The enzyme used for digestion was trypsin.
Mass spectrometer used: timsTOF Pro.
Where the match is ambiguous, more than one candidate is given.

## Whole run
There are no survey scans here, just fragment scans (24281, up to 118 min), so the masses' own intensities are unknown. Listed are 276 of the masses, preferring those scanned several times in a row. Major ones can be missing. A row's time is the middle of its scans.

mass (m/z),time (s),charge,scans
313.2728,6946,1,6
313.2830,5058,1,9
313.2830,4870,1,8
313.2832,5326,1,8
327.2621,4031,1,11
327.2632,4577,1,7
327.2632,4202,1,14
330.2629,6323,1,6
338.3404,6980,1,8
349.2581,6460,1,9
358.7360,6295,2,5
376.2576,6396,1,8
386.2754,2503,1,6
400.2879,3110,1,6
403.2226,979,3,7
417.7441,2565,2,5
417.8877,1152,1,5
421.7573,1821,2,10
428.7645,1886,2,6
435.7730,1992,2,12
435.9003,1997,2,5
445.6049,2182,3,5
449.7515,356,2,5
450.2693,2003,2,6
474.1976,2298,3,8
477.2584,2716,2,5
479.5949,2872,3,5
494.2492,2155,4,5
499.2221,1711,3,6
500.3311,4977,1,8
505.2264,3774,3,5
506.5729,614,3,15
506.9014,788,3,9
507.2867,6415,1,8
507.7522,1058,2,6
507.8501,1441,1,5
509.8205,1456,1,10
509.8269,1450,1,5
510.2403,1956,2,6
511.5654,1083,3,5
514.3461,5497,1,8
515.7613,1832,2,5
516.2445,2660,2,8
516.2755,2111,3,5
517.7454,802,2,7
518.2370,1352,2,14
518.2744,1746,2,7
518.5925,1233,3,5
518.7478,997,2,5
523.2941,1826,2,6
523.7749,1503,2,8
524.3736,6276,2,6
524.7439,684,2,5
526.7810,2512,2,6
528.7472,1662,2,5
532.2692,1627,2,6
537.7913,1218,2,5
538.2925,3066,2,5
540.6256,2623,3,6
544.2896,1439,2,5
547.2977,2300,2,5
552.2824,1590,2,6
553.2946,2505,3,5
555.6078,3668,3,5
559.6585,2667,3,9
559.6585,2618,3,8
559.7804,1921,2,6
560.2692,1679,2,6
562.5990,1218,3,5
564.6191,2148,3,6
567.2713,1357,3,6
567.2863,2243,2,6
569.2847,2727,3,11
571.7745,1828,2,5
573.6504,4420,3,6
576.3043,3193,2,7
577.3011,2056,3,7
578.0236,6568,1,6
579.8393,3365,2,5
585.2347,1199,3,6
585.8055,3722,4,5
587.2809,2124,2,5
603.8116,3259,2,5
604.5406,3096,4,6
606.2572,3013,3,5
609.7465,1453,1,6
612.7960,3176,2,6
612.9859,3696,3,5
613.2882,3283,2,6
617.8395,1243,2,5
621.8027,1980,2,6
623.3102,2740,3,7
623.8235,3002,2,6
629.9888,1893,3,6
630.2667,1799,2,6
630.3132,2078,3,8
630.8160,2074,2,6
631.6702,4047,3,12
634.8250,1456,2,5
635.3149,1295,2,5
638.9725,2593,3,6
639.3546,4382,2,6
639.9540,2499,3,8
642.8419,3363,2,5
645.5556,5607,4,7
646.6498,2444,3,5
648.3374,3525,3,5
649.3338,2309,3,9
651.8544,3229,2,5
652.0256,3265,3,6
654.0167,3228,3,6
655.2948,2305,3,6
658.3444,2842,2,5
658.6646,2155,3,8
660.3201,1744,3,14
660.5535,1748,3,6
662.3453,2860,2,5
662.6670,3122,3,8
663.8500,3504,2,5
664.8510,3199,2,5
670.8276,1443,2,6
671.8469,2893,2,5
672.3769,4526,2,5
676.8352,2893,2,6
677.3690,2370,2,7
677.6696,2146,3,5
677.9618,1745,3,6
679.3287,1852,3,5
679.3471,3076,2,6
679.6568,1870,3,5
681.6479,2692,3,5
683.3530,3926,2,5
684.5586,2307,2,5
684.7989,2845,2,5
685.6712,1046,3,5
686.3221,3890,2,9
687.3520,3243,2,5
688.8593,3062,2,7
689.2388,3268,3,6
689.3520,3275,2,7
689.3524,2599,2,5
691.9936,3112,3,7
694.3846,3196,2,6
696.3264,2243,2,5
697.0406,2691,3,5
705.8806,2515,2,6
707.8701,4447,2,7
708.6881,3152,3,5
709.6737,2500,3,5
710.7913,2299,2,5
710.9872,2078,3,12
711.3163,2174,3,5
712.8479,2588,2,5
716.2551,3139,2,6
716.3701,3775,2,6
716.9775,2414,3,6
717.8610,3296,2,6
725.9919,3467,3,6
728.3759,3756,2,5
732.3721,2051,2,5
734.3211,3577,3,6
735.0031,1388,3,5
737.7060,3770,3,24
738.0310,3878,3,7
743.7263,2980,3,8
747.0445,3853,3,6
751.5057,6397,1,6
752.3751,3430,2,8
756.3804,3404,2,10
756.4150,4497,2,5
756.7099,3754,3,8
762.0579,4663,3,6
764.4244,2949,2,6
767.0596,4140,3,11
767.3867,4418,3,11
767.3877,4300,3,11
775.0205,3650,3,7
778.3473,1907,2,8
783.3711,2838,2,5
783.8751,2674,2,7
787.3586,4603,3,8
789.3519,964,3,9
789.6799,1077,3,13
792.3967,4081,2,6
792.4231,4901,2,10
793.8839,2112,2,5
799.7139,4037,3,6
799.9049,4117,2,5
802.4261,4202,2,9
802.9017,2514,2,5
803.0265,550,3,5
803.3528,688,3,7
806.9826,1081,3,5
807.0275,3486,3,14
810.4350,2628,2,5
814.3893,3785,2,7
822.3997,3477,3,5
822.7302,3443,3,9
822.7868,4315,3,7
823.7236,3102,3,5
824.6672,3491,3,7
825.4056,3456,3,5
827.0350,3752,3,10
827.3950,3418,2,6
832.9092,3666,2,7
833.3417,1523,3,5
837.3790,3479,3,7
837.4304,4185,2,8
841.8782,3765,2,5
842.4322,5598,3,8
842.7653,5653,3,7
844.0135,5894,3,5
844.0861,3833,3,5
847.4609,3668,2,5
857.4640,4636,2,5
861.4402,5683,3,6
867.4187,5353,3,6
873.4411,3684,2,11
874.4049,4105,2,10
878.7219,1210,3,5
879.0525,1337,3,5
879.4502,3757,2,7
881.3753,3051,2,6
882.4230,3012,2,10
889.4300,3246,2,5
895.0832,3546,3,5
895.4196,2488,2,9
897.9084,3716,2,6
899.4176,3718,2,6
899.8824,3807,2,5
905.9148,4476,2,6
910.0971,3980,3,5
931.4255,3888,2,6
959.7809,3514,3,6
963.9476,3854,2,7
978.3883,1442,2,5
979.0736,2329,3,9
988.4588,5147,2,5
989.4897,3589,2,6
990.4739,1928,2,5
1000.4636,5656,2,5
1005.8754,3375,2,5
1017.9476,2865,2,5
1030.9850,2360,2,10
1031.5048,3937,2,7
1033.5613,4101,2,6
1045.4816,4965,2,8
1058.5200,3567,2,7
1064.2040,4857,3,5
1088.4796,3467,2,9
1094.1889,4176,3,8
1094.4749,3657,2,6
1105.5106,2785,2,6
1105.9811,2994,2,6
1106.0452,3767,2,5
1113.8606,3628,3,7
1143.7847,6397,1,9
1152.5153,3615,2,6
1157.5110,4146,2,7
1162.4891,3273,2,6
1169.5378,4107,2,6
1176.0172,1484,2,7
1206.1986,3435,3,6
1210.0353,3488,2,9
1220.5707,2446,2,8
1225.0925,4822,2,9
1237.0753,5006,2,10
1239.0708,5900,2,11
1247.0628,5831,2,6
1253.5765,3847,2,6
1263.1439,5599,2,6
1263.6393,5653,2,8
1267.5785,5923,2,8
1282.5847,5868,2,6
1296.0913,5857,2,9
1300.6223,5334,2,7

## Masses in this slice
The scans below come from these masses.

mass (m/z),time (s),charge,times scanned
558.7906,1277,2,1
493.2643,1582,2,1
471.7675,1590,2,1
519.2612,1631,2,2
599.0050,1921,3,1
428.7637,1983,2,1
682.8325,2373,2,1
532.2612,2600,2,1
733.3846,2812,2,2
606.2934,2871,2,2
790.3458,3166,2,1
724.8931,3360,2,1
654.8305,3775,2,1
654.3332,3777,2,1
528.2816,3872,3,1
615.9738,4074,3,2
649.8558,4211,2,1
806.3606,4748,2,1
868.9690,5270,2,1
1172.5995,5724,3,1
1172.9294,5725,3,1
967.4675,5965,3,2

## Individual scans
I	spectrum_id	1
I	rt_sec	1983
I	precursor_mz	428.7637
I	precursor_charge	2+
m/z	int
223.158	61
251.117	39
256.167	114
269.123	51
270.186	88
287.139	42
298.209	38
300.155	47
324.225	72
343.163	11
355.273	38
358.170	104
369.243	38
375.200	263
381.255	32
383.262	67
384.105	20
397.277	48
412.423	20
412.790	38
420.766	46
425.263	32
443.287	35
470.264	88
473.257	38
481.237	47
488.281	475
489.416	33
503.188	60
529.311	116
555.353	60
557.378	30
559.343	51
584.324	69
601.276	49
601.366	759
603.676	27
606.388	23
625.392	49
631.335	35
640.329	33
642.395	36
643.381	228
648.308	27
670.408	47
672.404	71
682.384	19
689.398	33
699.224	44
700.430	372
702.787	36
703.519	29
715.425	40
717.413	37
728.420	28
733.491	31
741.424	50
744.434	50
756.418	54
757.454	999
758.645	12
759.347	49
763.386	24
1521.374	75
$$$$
Candidate peptides:
1. VGVLIAER | 0.99
What each peak is:
- b3, 256.167
- y2-NH3, 287.139
- internal LIA, 298.209
- y3-NH3, 358.170
- b4, 369.243
- y3, 375.200
- internal GVLI, 383.262
- internal VLIA, 397.277
- y4-H2O, 470.264
- y4, 488.281
- y5, 601.366
- y6, 700.430
- y7, 757.454

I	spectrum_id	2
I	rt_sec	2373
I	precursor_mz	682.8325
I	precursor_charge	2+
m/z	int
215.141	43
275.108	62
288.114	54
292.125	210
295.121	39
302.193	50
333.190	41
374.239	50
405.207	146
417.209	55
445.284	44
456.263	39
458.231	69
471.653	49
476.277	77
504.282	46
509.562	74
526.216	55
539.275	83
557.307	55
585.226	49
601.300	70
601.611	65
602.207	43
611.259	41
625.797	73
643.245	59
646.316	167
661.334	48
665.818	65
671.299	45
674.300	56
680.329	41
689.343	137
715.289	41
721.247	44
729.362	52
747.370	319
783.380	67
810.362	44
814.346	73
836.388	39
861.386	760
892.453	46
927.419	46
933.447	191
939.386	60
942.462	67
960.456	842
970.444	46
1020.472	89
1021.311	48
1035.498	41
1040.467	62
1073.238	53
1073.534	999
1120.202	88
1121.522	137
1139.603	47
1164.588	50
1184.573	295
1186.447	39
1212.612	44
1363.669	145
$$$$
Candidate peptides:
1. YQIVGDDEANIK | 0.99
What each peak is:
- b2-NH3, 275.108
- b2, 292.125
- y3, 374.239
- b3, 405.207
- y4, 445.284
- b4, 504.282
- y11++, 601.300
- y6, 689.343
- y8, 861.386
- y9-H2O, 942.462
- y9, 960.456
- y10, 1073.534
- y11-NH3, 1184.573

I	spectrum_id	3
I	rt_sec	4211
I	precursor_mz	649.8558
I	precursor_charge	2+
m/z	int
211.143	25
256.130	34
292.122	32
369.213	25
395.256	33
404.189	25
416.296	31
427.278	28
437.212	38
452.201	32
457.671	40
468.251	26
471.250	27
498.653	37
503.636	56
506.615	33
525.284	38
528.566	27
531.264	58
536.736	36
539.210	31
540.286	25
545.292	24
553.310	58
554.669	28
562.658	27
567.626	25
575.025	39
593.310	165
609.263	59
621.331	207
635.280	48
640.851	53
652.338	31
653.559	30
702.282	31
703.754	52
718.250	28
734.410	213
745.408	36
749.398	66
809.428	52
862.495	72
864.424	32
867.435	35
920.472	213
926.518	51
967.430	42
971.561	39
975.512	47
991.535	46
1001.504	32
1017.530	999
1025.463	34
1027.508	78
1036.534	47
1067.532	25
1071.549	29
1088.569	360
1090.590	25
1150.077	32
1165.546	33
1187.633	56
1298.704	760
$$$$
Candidate peptides:
1. LPAPGEIAIFDR | 0.99
What each peak is:
- b2, 211.143
- y3, 437.212
- y11++, 593.310
- y5, 621.331
- precursor-H2O++, 640.851
- y6, 734.410
- b9, 862.495
- y8, 920.472
- y9, 1017.530
- y10-NH3, 1071.549
- y10, 1088.569
- precursor, 1298.704

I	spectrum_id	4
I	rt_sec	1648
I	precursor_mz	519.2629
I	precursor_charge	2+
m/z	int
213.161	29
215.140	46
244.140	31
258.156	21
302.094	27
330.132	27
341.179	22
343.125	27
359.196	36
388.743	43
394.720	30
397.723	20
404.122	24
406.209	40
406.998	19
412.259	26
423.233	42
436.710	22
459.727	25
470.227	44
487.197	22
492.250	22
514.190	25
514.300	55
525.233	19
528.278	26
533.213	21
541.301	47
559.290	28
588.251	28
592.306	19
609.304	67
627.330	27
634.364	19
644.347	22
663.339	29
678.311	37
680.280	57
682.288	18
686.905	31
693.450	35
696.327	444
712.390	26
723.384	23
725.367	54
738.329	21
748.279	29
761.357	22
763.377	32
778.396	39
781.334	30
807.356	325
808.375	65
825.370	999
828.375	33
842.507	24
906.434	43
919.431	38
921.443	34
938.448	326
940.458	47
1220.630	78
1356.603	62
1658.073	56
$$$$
Candidate peptides:
1. VLESGEFTR | 0.99
What each peak is:
- b2, 213.161
- y2-H2O, 258.156
- y3-NH3, 406.209
- y3, 423.233
- y5, 609.304
- y6-H2O, 678.311
- y6, 696.327
- y7-H2O, 807.356
- y7, 825.370
- y8-NH3, 921.443
- y8, 938.448

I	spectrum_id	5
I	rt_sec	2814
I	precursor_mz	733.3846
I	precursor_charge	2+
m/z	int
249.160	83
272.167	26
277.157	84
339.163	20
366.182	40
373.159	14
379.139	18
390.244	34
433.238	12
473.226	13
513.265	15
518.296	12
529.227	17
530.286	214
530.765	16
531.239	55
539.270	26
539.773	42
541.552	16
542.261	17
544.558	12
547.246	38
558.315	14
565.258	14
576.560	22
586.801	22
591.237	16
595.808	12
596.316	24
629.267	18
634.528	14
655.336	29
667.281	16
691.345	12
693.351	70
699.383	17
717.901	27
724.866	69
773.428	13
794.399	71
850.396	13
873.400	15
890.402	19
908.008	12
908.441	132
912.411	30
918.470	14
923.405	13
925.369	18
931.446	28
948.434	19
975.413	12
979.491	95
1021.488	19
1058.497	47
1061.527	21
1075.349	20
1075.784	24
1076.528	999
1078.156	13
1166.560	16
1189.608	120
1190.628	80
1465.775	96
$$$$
Candidate peptides:
1. YLIPANTYPGQTK | 0.99
What each peak is:
- a2, 249.160
- b2, 277.157
- b3, 390.244
- y4, 433.238
- y5-NH3, 513.265
- y5, 530.286
- internal PANTY, 547.246
- b5, 558.315
- y11-NH3++, 586.801
- b6-NH3, 655.336
- y6, 693.351
- precursor-NH3++, 724.866
- b7, 773.428
- y7, 794.399
- y8, 908.441
- b8-H2O, 918.470
- y9, 979.491
- y10, 1076.528
- y11, 1189.608

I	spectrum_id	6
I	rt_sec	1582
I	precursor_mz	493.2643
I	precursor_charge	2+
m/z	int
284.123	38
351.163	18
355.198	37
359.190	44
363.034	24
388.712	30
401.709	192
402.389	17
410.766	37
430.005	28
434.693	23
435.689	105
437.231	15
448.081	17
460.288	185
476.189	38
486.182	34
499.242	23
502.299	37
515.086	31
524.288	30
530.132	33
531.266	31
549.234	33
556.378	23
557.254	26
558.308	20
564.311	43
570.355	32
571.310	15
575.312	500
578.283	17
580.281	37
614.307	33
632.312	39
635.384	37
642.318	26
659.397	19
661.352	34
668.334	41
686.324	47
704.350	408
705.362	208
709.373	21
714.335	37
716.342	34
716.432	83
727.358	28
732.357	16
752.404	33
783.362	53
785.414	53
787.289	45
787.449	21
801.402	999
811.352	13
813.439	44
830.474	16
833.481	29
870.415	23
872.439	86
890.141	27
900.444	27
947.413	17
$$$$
Candidate peptides:
1. LAPEDATIR | 0.99
What each peak is:
- y4, 460.288
- y5, 575.312
- y6, 704.350
- y7, 801.402
- y8, 872.439

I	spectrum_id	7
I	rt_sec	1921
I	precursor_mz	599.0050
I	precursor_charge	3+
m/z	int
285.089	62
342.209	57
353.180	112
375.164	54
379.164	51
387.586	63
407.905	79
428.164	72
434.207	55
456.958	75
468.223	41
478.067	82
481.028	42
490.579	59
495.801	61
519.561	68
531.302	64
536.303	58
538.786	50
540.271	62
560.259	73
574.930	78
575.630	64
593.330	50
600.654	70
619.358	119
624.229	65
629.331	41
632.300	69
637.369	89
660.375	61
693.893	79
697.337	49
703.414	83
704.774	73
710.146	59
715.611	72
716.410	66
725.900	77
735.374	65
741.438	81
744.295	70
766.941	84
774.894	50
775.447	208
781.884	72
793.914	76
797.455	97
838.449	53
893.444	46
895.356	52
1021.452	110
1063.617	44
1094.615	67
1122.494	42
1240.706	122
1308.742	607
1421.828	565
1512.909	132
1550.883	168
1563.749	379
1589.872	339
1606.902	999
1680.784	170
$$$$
Candidate peptides:
1. STGQLAQTHLLSQVRR | 0.90
What each peak is:
- y8-H2O++, 495.801
- b6-H2O, 540.271
- precursor-NH3+++, 593.330
- y10++, 619.358
- y6-NH3, 741.438
- y13-NH3++, 766.941
- y13++, 775.447
- y11, 1308.742
- y12, 1421.828
- y14-NH3, 1589.872
- y14, 1606.902

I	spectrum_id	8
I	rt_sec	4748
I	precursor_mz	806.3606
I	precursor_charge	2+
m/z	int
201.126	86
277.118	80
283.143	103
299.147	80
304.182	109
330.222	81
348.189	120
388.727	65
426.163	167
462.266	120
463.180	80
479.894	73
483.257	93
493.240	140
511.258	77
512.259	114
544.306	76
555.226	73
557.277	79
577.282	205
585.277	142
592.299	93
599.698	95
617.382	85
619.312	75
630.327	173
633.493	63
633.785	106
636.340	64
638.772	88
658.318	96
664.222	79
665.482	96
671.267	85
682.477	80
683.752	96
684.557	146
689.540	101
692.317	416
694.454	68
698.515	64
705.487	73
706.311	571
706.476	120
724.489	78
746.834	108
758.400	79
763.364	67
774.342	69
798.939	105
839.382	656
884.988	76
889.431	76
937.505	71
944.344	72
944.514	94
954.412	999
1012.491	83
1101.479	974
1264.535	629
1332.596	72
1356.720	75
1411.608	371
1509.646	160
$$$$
Candidate peptides:
1. TVFYFDFDDSTVR | 0.99
What each peak is:
- b2, 201.126
- b3, 348.189
- internal YFD, 426.163
- y4, 462.266
- a4, 483.257
- b4-H2O, 493.240
- b4, 511.258
- internal VFYF, 557.277
- y5, 577.282
- a5, 630.327
- b5, 658.318
- y6, 692.317
- y11++, 706.311
- y12-H2O++, 746.834
- y7, 839.382
- y8, 954.412
- y9, 1101.479
- y10, 1264.535
- y11, 1411.608

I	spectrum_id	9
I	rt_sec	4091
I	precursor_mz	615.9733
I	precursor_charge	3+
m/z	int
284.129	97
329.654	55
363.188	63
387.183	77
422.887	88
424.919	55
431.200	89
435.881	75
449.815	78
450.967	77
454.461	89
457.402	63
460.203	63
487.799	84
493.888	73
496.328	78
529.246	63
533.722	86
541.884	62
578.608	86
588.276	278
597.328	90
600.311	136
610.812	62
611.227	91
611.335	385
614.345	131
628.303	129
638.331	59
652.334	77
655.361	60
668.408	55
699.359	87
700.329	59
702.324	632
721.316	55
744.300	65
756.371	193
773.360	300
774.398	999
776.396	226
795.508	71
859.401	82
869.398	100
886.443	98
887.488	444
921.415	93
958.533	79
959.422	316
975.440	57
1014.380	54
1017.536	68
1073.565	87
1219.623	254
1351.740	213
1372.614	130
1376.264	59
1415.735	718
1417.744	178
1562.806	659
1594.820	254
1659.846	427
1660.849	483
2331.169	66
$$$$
Candidate peptides:
1. ADPFPVM[+15.9949]NAIYDVHIK | 0.90
What each peak is:
- b3, 284.129
- b4, 431.200
- y4, 496.328
- internal PVM[+15.9949]NA, 529.246
- y12-H2O++, 699.359
- internal PFPVM[+15.9949]N, 702.324
- y7, 887.488
- y8, 958.533
- b9, 959.422
- y10, 1219.623
- y12-CH4SO, 1351.740
- y12, 1415.735
- y13, 1562.806
- y14, 1659.846
- y14 iso1, 1660.849

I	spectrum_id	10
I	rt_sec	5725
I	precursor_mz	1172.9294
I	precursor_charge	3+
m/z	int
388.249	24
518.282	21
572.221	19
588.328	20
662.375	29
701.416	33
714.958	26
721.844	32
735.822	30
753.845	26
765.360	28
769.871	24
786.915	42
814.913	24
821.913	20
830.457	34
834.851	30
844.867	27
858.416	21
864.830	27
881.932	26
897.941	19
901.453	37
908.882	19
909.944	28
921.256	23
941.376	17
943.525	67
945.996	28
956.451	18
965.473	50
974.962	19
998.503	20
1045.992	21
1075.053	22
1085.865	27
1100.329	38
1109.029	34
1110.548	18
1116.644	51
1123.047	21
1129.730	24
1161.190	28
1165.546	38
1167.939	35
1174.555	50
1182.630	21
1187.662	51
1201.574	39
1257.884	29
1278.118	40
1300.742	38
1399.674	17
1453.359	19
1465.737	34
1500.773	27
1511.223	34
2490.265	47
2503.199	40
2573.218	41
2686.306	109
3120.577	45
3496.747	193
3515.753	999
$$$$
Candidate peptides:
1. AGVIGVSEDVVRADC[+57.0215]VSSQGTELATALELAEIAGK via the M+1 peak | 0.90
What each peak is:
- y4, 388.249
- y6, 588.328
- y7, 701.416
- y8, 830.457
- b18++, 901.453
- y9, 943.525
- b19-H2O++, 956.451
- b19++, 965.473
- b22++, 1109.029
- y22-H2O++, 1123.047
- b23++, 1165.546
- b12, 1182.630
- b26-H2O++, 1278.118
- b28-NH3++, 1399.674
- y24, 2490.265
- b26, 2573.218
- b27, 2686.306
- precursor, 3515.753

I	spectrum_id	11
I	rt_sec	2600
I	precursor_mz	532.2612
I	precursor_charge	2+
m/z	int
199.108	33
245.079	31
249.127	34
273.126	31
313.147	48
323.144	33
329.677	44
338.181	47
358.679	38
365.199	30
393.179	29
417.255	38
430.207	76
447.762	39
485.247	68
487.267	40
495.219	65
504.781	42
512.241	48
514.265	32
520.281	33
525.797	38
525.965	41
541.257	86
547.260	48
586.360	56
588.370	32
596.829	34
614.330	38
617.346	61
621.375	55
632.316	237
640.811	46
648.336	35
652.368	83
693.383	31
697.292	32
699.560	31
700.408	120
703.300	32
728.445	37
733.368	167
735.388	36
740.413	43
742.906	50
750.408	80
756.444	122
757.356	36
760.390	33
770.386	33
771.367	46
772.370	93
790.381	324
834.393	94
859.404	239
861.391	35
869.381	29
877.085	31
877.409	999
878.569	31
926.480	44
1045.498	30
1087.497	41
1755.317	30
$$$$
Candidate peptides:
1. SVSGTFFYR | 0.99
What each peak is:
- b4-H2O, 313.147
- y2, 338.181
- y7-H2O++, 430.207
- y3, 485.247
- y4, 632.316
- y5, 733.368
- y6-H2O, 772.370
- y6, 790.381
- y7-H2O, 859.404
- y7, 877.409

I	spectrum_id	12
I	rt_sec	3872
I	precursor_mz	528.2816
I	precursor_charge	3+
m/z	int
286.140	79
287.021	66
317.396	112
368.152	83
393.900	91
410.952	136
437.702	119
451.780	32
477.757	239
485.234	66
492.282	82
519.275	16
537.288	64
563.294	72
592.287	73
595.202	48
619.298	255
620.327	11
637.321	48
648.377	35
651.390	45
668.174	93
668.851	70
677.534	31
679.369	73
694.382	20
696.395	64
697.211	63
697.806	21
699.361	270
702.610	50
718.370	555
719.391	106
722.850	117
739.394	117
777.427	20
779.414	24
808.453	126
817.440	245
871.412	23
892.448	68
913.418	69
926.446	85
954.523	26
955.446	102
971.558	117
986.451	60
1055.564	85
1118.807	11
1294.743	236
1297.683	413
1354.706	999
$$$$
Candidate peptides:
1. DLGLETHVVEFAPR | 0.55
What each peak is:
- b3, 286.140
- y8++, 477.757
- y9-H2O++, 519.275
- y12-H2O++, 668.851
- y8, 954.523
- y9, 1055.564
- y11, 1297.683
- y12, 1354.706

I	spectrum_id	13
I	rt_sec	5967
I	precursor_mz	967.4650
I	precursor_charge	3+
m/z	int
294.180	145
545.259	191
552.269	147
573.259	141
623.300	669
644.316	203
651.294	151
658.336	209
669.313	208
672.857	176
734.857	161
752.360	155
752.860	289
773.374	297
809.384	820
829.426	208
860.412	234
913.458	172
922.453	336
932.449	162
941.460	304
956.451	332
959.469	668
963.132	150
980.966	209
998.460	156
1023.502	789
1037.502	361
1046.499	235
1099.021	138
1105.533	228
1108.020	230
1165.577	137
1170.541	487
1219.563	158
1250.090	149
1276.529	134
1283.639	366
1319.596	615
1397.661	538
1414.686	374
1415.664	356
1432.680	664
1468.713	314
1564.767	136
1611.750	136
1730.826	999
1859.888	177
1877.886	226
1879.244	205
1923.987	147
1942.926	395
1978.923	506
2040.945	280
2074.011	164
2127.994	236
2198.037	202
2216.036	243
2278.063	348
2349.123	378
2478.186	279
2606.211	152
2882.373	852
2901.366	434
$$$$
Candidate peptides:
1. ASGVSGNLSSVGSDTLANLM[+15.9949]TLWAEEFK | 0.99
What each peak is:
- y2, 294.180
- y4, 552.269
- b7, 573.259
- y5, 623.300
- b8-NH3, 669.313
- y12++, 734.857
- b9, 773.374
- y6, 809.384
- b10, 860.412
- y7, 922.453
- b11-H2O, 941.460
- b11, 959.469
- y8, 1023.502
- y20-H2O++, 1099.021
- y20++, 1108.020
- y9, 1170.541
- y23++, 1250.090
- y10, 1283.639
- b15, 1319.596
- y11, 1397.661
- b16-H2O, 1414.686
- b16-NH3, 1415.664
- b16, 1432.680
- y12, 1468.713
- y13-NH3, 1564.767
- b19, 1730.826
- b20-H2O, 1859.888
- b20, 1877.886
- b21, 1978.923
- y18, 2040.945
- b22-H2O, 2074.011
- y19, 2127.994
- y20-NH3, 2198.037
- b23, 2278.063
- b24, 2349.123
- b25, 2478.186

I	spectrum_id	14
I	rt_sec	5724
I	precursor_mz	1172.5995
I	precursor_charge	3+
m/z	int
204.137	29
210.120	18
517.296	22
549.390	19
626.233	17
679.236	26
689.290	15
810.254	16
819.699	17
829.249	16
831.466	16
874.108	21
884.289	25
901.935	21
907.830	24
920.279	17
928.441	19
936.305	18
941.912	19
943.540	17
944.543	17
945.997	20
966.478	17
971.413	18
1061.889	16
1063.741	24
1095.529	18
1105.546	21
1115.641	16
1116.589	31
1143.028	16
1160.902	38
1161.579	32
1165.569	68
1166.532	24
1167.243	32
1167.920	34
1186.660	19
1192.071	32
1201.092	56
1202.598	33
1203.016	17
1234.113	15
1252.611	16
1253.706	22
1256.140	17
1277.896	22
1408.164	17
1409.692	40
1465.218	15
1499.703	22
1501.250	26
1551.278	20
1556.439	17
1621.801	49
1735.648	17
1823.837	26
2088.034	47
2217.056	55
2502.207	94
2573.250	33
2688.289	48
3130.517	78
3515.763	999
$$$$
Candidate peptides:
1. AGVIGVSEDVVRADC[+57.0215]VSSQGTELATALELAEIAGK | 0.90
What each peak is:
- y2, 204.137
- b3-H2O, 210.120
- y5, 517.296
- y9, 943.540
- y9 iso1, 944.543
- y11, 1115.641
- b23++, 1165.569
- y12, 1186.660
- b24-H2O++, 1192.071
- b24++, 1201.092
- b13, 1253.706
- y29-H2O++, 1501.250
- y30-NH3++, 1551.278
- b21, 2088.034
- b22, 2217.056
- b25, 2502.207
- b26, 2573.250

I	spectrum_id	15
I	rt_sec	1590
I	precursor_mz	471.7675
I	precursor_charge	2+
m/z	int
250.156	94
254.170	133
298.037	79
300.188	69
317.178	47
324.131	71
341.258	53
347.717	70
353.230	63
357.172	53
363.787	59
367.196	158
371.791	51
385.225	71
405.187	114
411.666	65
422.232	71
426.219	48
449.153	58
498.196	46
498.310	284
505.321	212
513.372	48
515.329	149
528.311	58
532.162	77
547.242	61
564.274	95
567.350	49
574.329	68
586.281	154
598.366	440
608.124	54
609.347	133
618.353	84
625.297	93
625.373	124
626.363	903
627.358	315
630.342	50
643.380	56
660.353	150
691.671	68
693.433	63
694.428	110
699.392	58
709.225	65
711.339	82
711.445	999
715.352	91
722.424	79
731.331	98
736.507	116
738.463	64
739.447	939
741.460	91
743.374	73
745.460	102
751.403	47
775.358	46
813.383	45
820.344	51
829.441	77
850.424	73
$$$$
Candidate peptides:
1. IRVEQLQG | 0.95
What each peak is:
- y3, 317.178
- b4, 498.310
- a5, 598.366
- b5-NH3, 609.347
- b5, 626.363
- b6-NH3, 722.424
- b6, 739.447
- y7, 829.441

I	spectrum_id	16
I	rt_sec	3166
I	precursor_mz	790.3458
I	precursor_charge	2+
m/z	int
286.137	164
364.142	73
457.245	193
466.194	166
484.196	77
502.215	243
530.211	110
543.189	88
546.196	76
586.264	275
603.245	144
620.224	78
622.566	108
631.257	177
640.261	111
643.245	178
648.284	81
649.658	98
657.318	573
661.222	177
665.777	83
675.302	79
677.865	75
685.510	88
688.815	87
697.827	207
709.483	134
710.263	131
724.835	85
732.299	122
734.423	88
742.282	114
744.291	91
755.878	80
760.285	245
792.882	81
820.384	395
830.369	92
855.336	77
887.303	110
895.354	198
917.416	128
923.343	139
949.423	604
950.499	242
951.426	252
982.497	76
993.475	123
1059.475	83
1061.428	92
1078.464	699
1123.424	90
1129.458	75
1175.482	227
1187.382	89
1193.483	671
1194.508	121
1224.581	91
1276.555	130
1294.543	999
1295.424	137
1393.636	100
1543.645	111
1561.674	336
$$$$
Candidate peptides:
1. ADVTDEEYAEFYK | 0.99
What each peak is:
- b3, 286.137
- y3, 457.245
- b5-H2O, 484.196
- b5, 502.215
- b6, 631.257
- y5, 657.318
- a7, 732.299
- b7-H2O, 742.282
- b7, 760.285
- y6, 820.384
- b8, 923.343
- y7, 949.423
- y8-NH3, 1061.428
- y8, 1078.464
- b10, 1123.424
- y9-H2O, 1175.482
- y9, 1193.483
- y10-H2O, 1276.555
- y10, 1294.543
- y11, 1393.636

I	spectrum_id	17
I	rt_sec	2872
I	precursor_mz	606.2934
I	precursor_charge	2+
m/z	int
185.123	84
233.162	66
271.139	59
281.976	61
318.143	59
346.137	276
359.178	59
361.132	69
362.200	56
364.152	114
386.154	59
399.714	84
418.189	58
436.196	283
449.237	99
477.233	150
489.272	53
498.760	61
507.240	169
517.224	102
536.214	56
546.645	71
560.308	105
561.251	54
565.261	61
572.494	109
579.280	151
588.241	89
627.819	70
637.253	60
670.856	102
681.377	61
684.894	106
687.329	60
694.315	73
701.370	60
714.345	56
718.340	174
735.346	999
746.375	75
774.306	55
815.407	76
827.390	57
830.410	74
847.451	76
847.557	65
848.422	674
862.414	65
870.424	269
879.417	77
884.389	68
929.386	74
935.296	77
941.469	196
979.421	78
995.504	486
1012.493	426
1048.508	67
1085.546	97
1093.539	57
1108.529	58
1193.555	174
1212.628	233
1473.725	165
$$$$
Candidate peptides:
1. DTFLEVASDSK | 0.99
What each peak is:
- b3-H2O, 346.137
- y7-H2O++, 359.178
- internal ASDS, 361.132
- b3, 364.152
- y4-H2O, 418.189
- y4, 436.196
- a4, 449.237
- b4, 477.233
- internal FLEV, 489.272
- y5, 507.240
- b6-H2O, 687.329
- y7, 735.346
- y8-H2O, 830.410
- y8, 848.422
- y9, 995.504

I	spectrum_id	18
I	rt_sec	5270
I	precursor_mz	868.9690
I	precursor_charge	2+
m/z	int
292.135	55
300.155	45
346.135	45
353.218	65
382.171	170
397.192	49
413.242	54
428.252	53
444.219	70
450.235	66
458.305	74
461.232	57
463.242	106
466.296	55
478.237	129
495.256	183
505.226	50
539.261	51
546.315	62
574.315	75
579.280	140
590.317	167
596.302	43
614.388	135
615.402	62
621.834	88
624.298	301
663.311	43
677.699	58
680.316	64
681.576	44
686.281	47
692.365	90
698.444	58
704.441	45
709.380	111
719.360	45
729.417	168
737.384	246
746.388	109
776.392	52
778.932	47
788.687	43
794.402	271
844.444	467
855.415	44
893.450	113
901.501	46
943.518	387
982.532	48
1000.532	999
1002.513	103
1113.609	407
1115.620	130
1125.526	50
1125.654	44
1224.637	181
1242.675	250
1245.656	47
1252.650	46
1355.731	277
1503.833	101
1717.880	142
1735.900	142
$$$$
Candidate peptides:
1. YAFLELGVDDGVIVAR | 0.99
What each peak is:
- internal ELG, 300.155
- b3, 382.171
- y4, 458.305
- internal AFLE, 461.232
- b4, 495.256
- a5, 596.302
- y6, 614.388
- y12++, 621.834
- b5, 624.298
- b6-H2O, 719.360
- y7, 729.417
- b6, 737.384
- b7-H2O, 776.392
- b7, 794.402
- y8, 844.444
- y9, 943.518
- y10-H2O, 982.532
- y10, 1000.532
- y11, 1113.609
- y12-H2O, 1224.637
- y12, 1242.675
- y13, 1355.731

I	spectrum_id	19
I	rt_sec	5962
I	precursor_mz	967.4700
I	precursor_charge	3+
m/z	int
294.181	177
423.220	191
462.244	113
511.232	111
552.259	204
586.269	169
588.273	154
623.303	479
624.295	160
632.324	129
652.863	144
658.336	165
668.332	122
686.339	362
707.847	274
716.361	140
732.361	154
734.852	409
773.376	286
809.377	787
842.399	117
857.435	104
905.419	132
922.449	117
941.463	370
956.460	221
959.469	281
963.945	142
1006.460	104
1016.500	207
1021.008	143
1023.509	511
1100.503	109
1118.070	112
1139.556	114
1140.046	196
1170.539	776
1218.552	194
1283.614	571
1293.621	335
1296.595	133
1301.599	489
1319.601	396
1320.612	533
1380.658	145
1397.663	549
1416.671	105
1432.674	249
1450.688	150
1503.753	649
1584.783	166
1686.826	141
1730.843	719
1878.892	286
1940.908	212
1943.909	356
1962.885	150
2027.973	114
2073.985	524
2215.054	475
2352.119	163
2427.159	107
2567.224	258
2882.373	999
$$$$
Same precursor as scan 13 and at about the same time. The peaks in common include scan 13's y5, y6, y7, y8, y9, y10, y11 and y12++.
Candidate peptides:
1. ASGVSGNLSSVGSDTLANLM[+15.9949]TLWAEEFK | 0.99
What each peak is:
- y2, 294.181
- y3, 423.220
- y4, 552.259
- y5, 623.303
- b8-H2O, 668.332
- b8, 686.339
- y12++, 734.852
- b9, 773.376
- y6, 809.377
- b10-H2O, 842.399
- y7-NH3, 905.419
- y7, 922.449
- b11-H2O, 941.463
- b11, 959.469
- b12, 1016.500
- y18++, 1021.008
- y8, 1023.509
- y9, 1170.539
- b14, 1218.552
- y10, 1283.614
- y24++, 1293.621
- b15-H2O, 1301.599
- b15, 1319.601
- b15 iso1, 1320.612
- y11-NH3, 1380.658
- y11, 1397.663
- b16, 1432.674
- y12-H2O, 1450.688
- b17, 1503.753
- b19, 1730.843
- b22-H2O, 2073.985
- y20, 2215.054

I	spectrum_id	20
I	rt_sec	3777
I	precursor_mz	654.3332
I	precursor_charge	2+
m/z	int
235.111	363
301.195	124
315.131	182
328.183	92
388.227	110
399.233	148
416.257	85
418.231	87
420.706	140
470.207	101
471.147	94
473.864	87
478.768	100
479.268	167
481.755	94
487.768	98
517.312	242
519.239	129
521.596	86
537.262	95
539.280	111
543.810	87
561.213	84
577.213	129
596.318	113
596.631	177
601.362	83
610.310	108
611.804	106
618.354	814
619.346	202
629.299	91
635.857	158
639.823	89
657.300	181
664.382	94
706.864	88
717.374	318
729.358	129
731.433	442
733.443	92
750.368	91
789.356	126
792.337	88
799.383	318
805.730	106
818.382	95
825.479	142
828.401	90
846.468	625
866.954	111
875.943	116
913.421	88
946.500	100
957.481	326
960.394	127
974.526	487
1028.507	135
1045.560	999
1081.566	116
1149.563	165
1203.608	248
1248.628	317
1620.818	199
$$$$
Candidate peptides:
1. DFAQDITTQLR | 0.99
What each peak is:
- a2, 235.111
- internal AQD, 315.131
- y3-NH3, 399.233
- y3, 416.257
- y8-H2O++, 478.768
- y8++, 487.768
- y4, 517.312
- y5, 618.354
- y6, 731.433
- y7, 846.468
- y8-NH3, 957.481
- y8, 974.526
- y9, 1045.560

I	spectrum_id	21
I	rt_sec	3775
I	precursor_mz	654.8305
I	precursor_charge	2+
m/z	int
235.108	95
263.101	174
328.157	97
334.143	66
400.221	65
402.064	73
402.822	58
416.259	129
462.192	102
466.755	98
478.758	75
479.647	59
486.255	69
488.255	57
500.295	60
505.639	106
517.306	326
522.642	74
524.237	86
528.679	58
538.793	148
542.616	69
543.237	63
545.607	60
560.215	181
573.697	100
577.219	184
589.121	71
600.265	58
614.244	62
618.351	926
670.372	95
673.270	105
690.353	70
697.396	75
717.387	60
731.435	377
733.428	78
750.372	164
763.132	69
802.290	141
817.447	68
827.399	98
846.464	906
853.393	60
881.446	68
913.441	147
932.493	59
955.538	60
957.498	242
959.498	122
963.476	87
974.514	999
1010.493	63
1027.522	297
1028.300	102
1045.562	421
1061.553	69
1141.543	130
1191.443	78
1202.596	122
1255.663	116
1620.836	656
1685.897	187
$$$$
Candidate peptides:
1. DFAQDITTQLR via the M+1 peak | 0.99
What each peak is:
- a2, 235.108
- b2, 263.101
- b3, 334.143
- y3, 416.259
- b4, 462.192
- y8-H2O++, 478.758
- y4, 517.306
- b5, 577.219
- y5, 618.351
- b6-NH3, 673.270
- y6, 731.435
- y7, 846.464
- y8-NH3, 957.498
- y8, 974.514
- y9, 1045.562

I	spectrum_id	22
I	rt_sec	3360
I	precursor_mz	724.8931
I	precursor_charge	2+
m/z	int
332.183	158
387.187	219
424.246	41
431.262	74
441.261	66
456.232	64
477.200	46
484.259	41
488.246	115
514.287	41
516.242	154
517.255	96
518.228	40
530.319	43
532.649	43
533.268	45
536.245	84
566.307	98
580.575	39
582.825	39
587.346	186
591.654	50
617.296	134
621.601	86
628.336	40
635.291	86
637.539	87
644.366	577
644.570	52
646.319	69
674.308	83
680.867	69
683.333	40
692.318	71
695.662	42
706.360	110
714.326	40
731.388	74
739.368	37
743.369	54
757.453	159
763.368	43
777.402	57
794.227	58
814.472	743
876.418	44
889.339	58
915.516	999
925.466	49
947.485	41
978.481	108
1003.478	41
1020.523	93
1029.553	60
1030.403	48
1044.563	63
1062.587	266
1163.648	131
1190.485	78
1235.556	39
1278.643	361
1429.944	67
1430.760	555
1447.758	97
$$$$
Candidate peptides:
1. AVDTFTGIGGVVGQK | 0.99
What each peak is:
- b4, 387.187
- y4, 431.262
- b5-H2O, 516.242
- y5, 530.319
- y6, 587.346
- b6-H2O, 617.296
- b6, 635.291
- y7, 644.366
- b7-H2O, 674.308
- b7, 692.318
- y8, 757.453
- y9, 814.472
- y10, 915.516
- y11-H2O, 1044.563
- y11, 1062.587
- y12, 1163.648
- y13, 1278.643

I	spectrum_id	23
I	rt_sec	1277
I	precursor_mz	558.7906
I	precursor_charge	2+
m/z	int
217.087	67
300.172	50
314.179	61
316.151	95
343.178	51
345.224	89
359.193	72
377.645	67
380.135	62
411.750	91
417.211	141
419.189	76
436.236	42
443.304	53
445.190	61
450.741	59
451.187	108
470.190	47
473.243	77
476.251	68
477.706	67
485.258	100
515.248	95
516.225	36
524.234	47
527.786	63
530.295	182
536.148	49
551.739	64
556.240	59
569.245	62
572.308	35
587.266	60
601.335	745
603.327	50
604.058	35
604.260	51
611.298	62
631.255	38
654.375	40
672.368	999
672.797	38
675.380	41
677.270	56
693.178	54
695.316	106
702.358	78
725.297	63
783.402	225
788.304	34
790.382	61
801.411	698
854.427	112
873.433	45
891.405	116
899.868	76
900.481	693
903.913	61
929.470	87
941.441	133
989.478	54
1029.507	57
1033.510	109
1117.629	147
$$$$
Candidate peptides:
1. SEVEAAINQR | 0.90
What each peak is:
- b3, 316.151
- y3, 417.211
- b4, 445.190
- y8++, 450.741
- b5, 516.225
- y4, 530.295
- b6-H2O, 569.245
- b6, 587.266
- y5, 601.335
- y6, 672.368
- y7-H2O, 783.402
- y7, 801.411
- y8, 900.481
- y9, 1029.507

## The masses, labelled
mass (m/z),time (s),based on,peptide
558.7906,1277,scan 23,SEVEAAINQR
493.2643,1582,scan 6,LAPEDATIR
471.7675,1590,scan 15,IRVEQLQG
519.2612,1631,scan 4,VLESGEFTR
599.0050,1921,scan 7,STGQLAQTHLLSQVRR
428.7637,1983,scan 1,VGVLIAER
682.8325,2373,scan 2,YQIVGDDEANIK
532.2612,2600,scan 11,SVSGTFFYR
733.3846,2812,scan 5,YLIPANTYPGQTK
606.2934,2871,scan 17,DTFLEVASDSK
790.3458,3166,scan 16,ADVTDEEYAEFYK
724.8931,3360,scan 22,AVDTFTGIGGVVGQK
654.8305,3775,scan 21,DFAQDITTQLR via the M+1 peak
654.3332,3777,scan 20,DFAQDITTQLR
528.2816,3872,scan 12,DLGLETHVVEFAPR (uncertain)
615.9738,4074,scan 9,ADPFPVM[+15.9949]NAIYDVHIK
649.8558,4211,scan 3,LPAPGEIAIFDR
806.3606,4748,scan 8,TVFYFDFDDSTVR
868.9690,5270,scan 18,YAFLELGVDDGVIVAR
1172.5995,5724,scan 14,AGVIGVSEDVVRADC[+57.0215]VSSQGTELATALELAEIAGK
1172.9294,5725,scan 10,AGVIGVSEDVVRADC[+57.0215]VSSQGTELATALELAEIAGK via the M+1 peak
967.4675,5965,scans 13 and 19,ASGVSGNLSSVGSDTLANLM[+15.9949]TLWAEEFK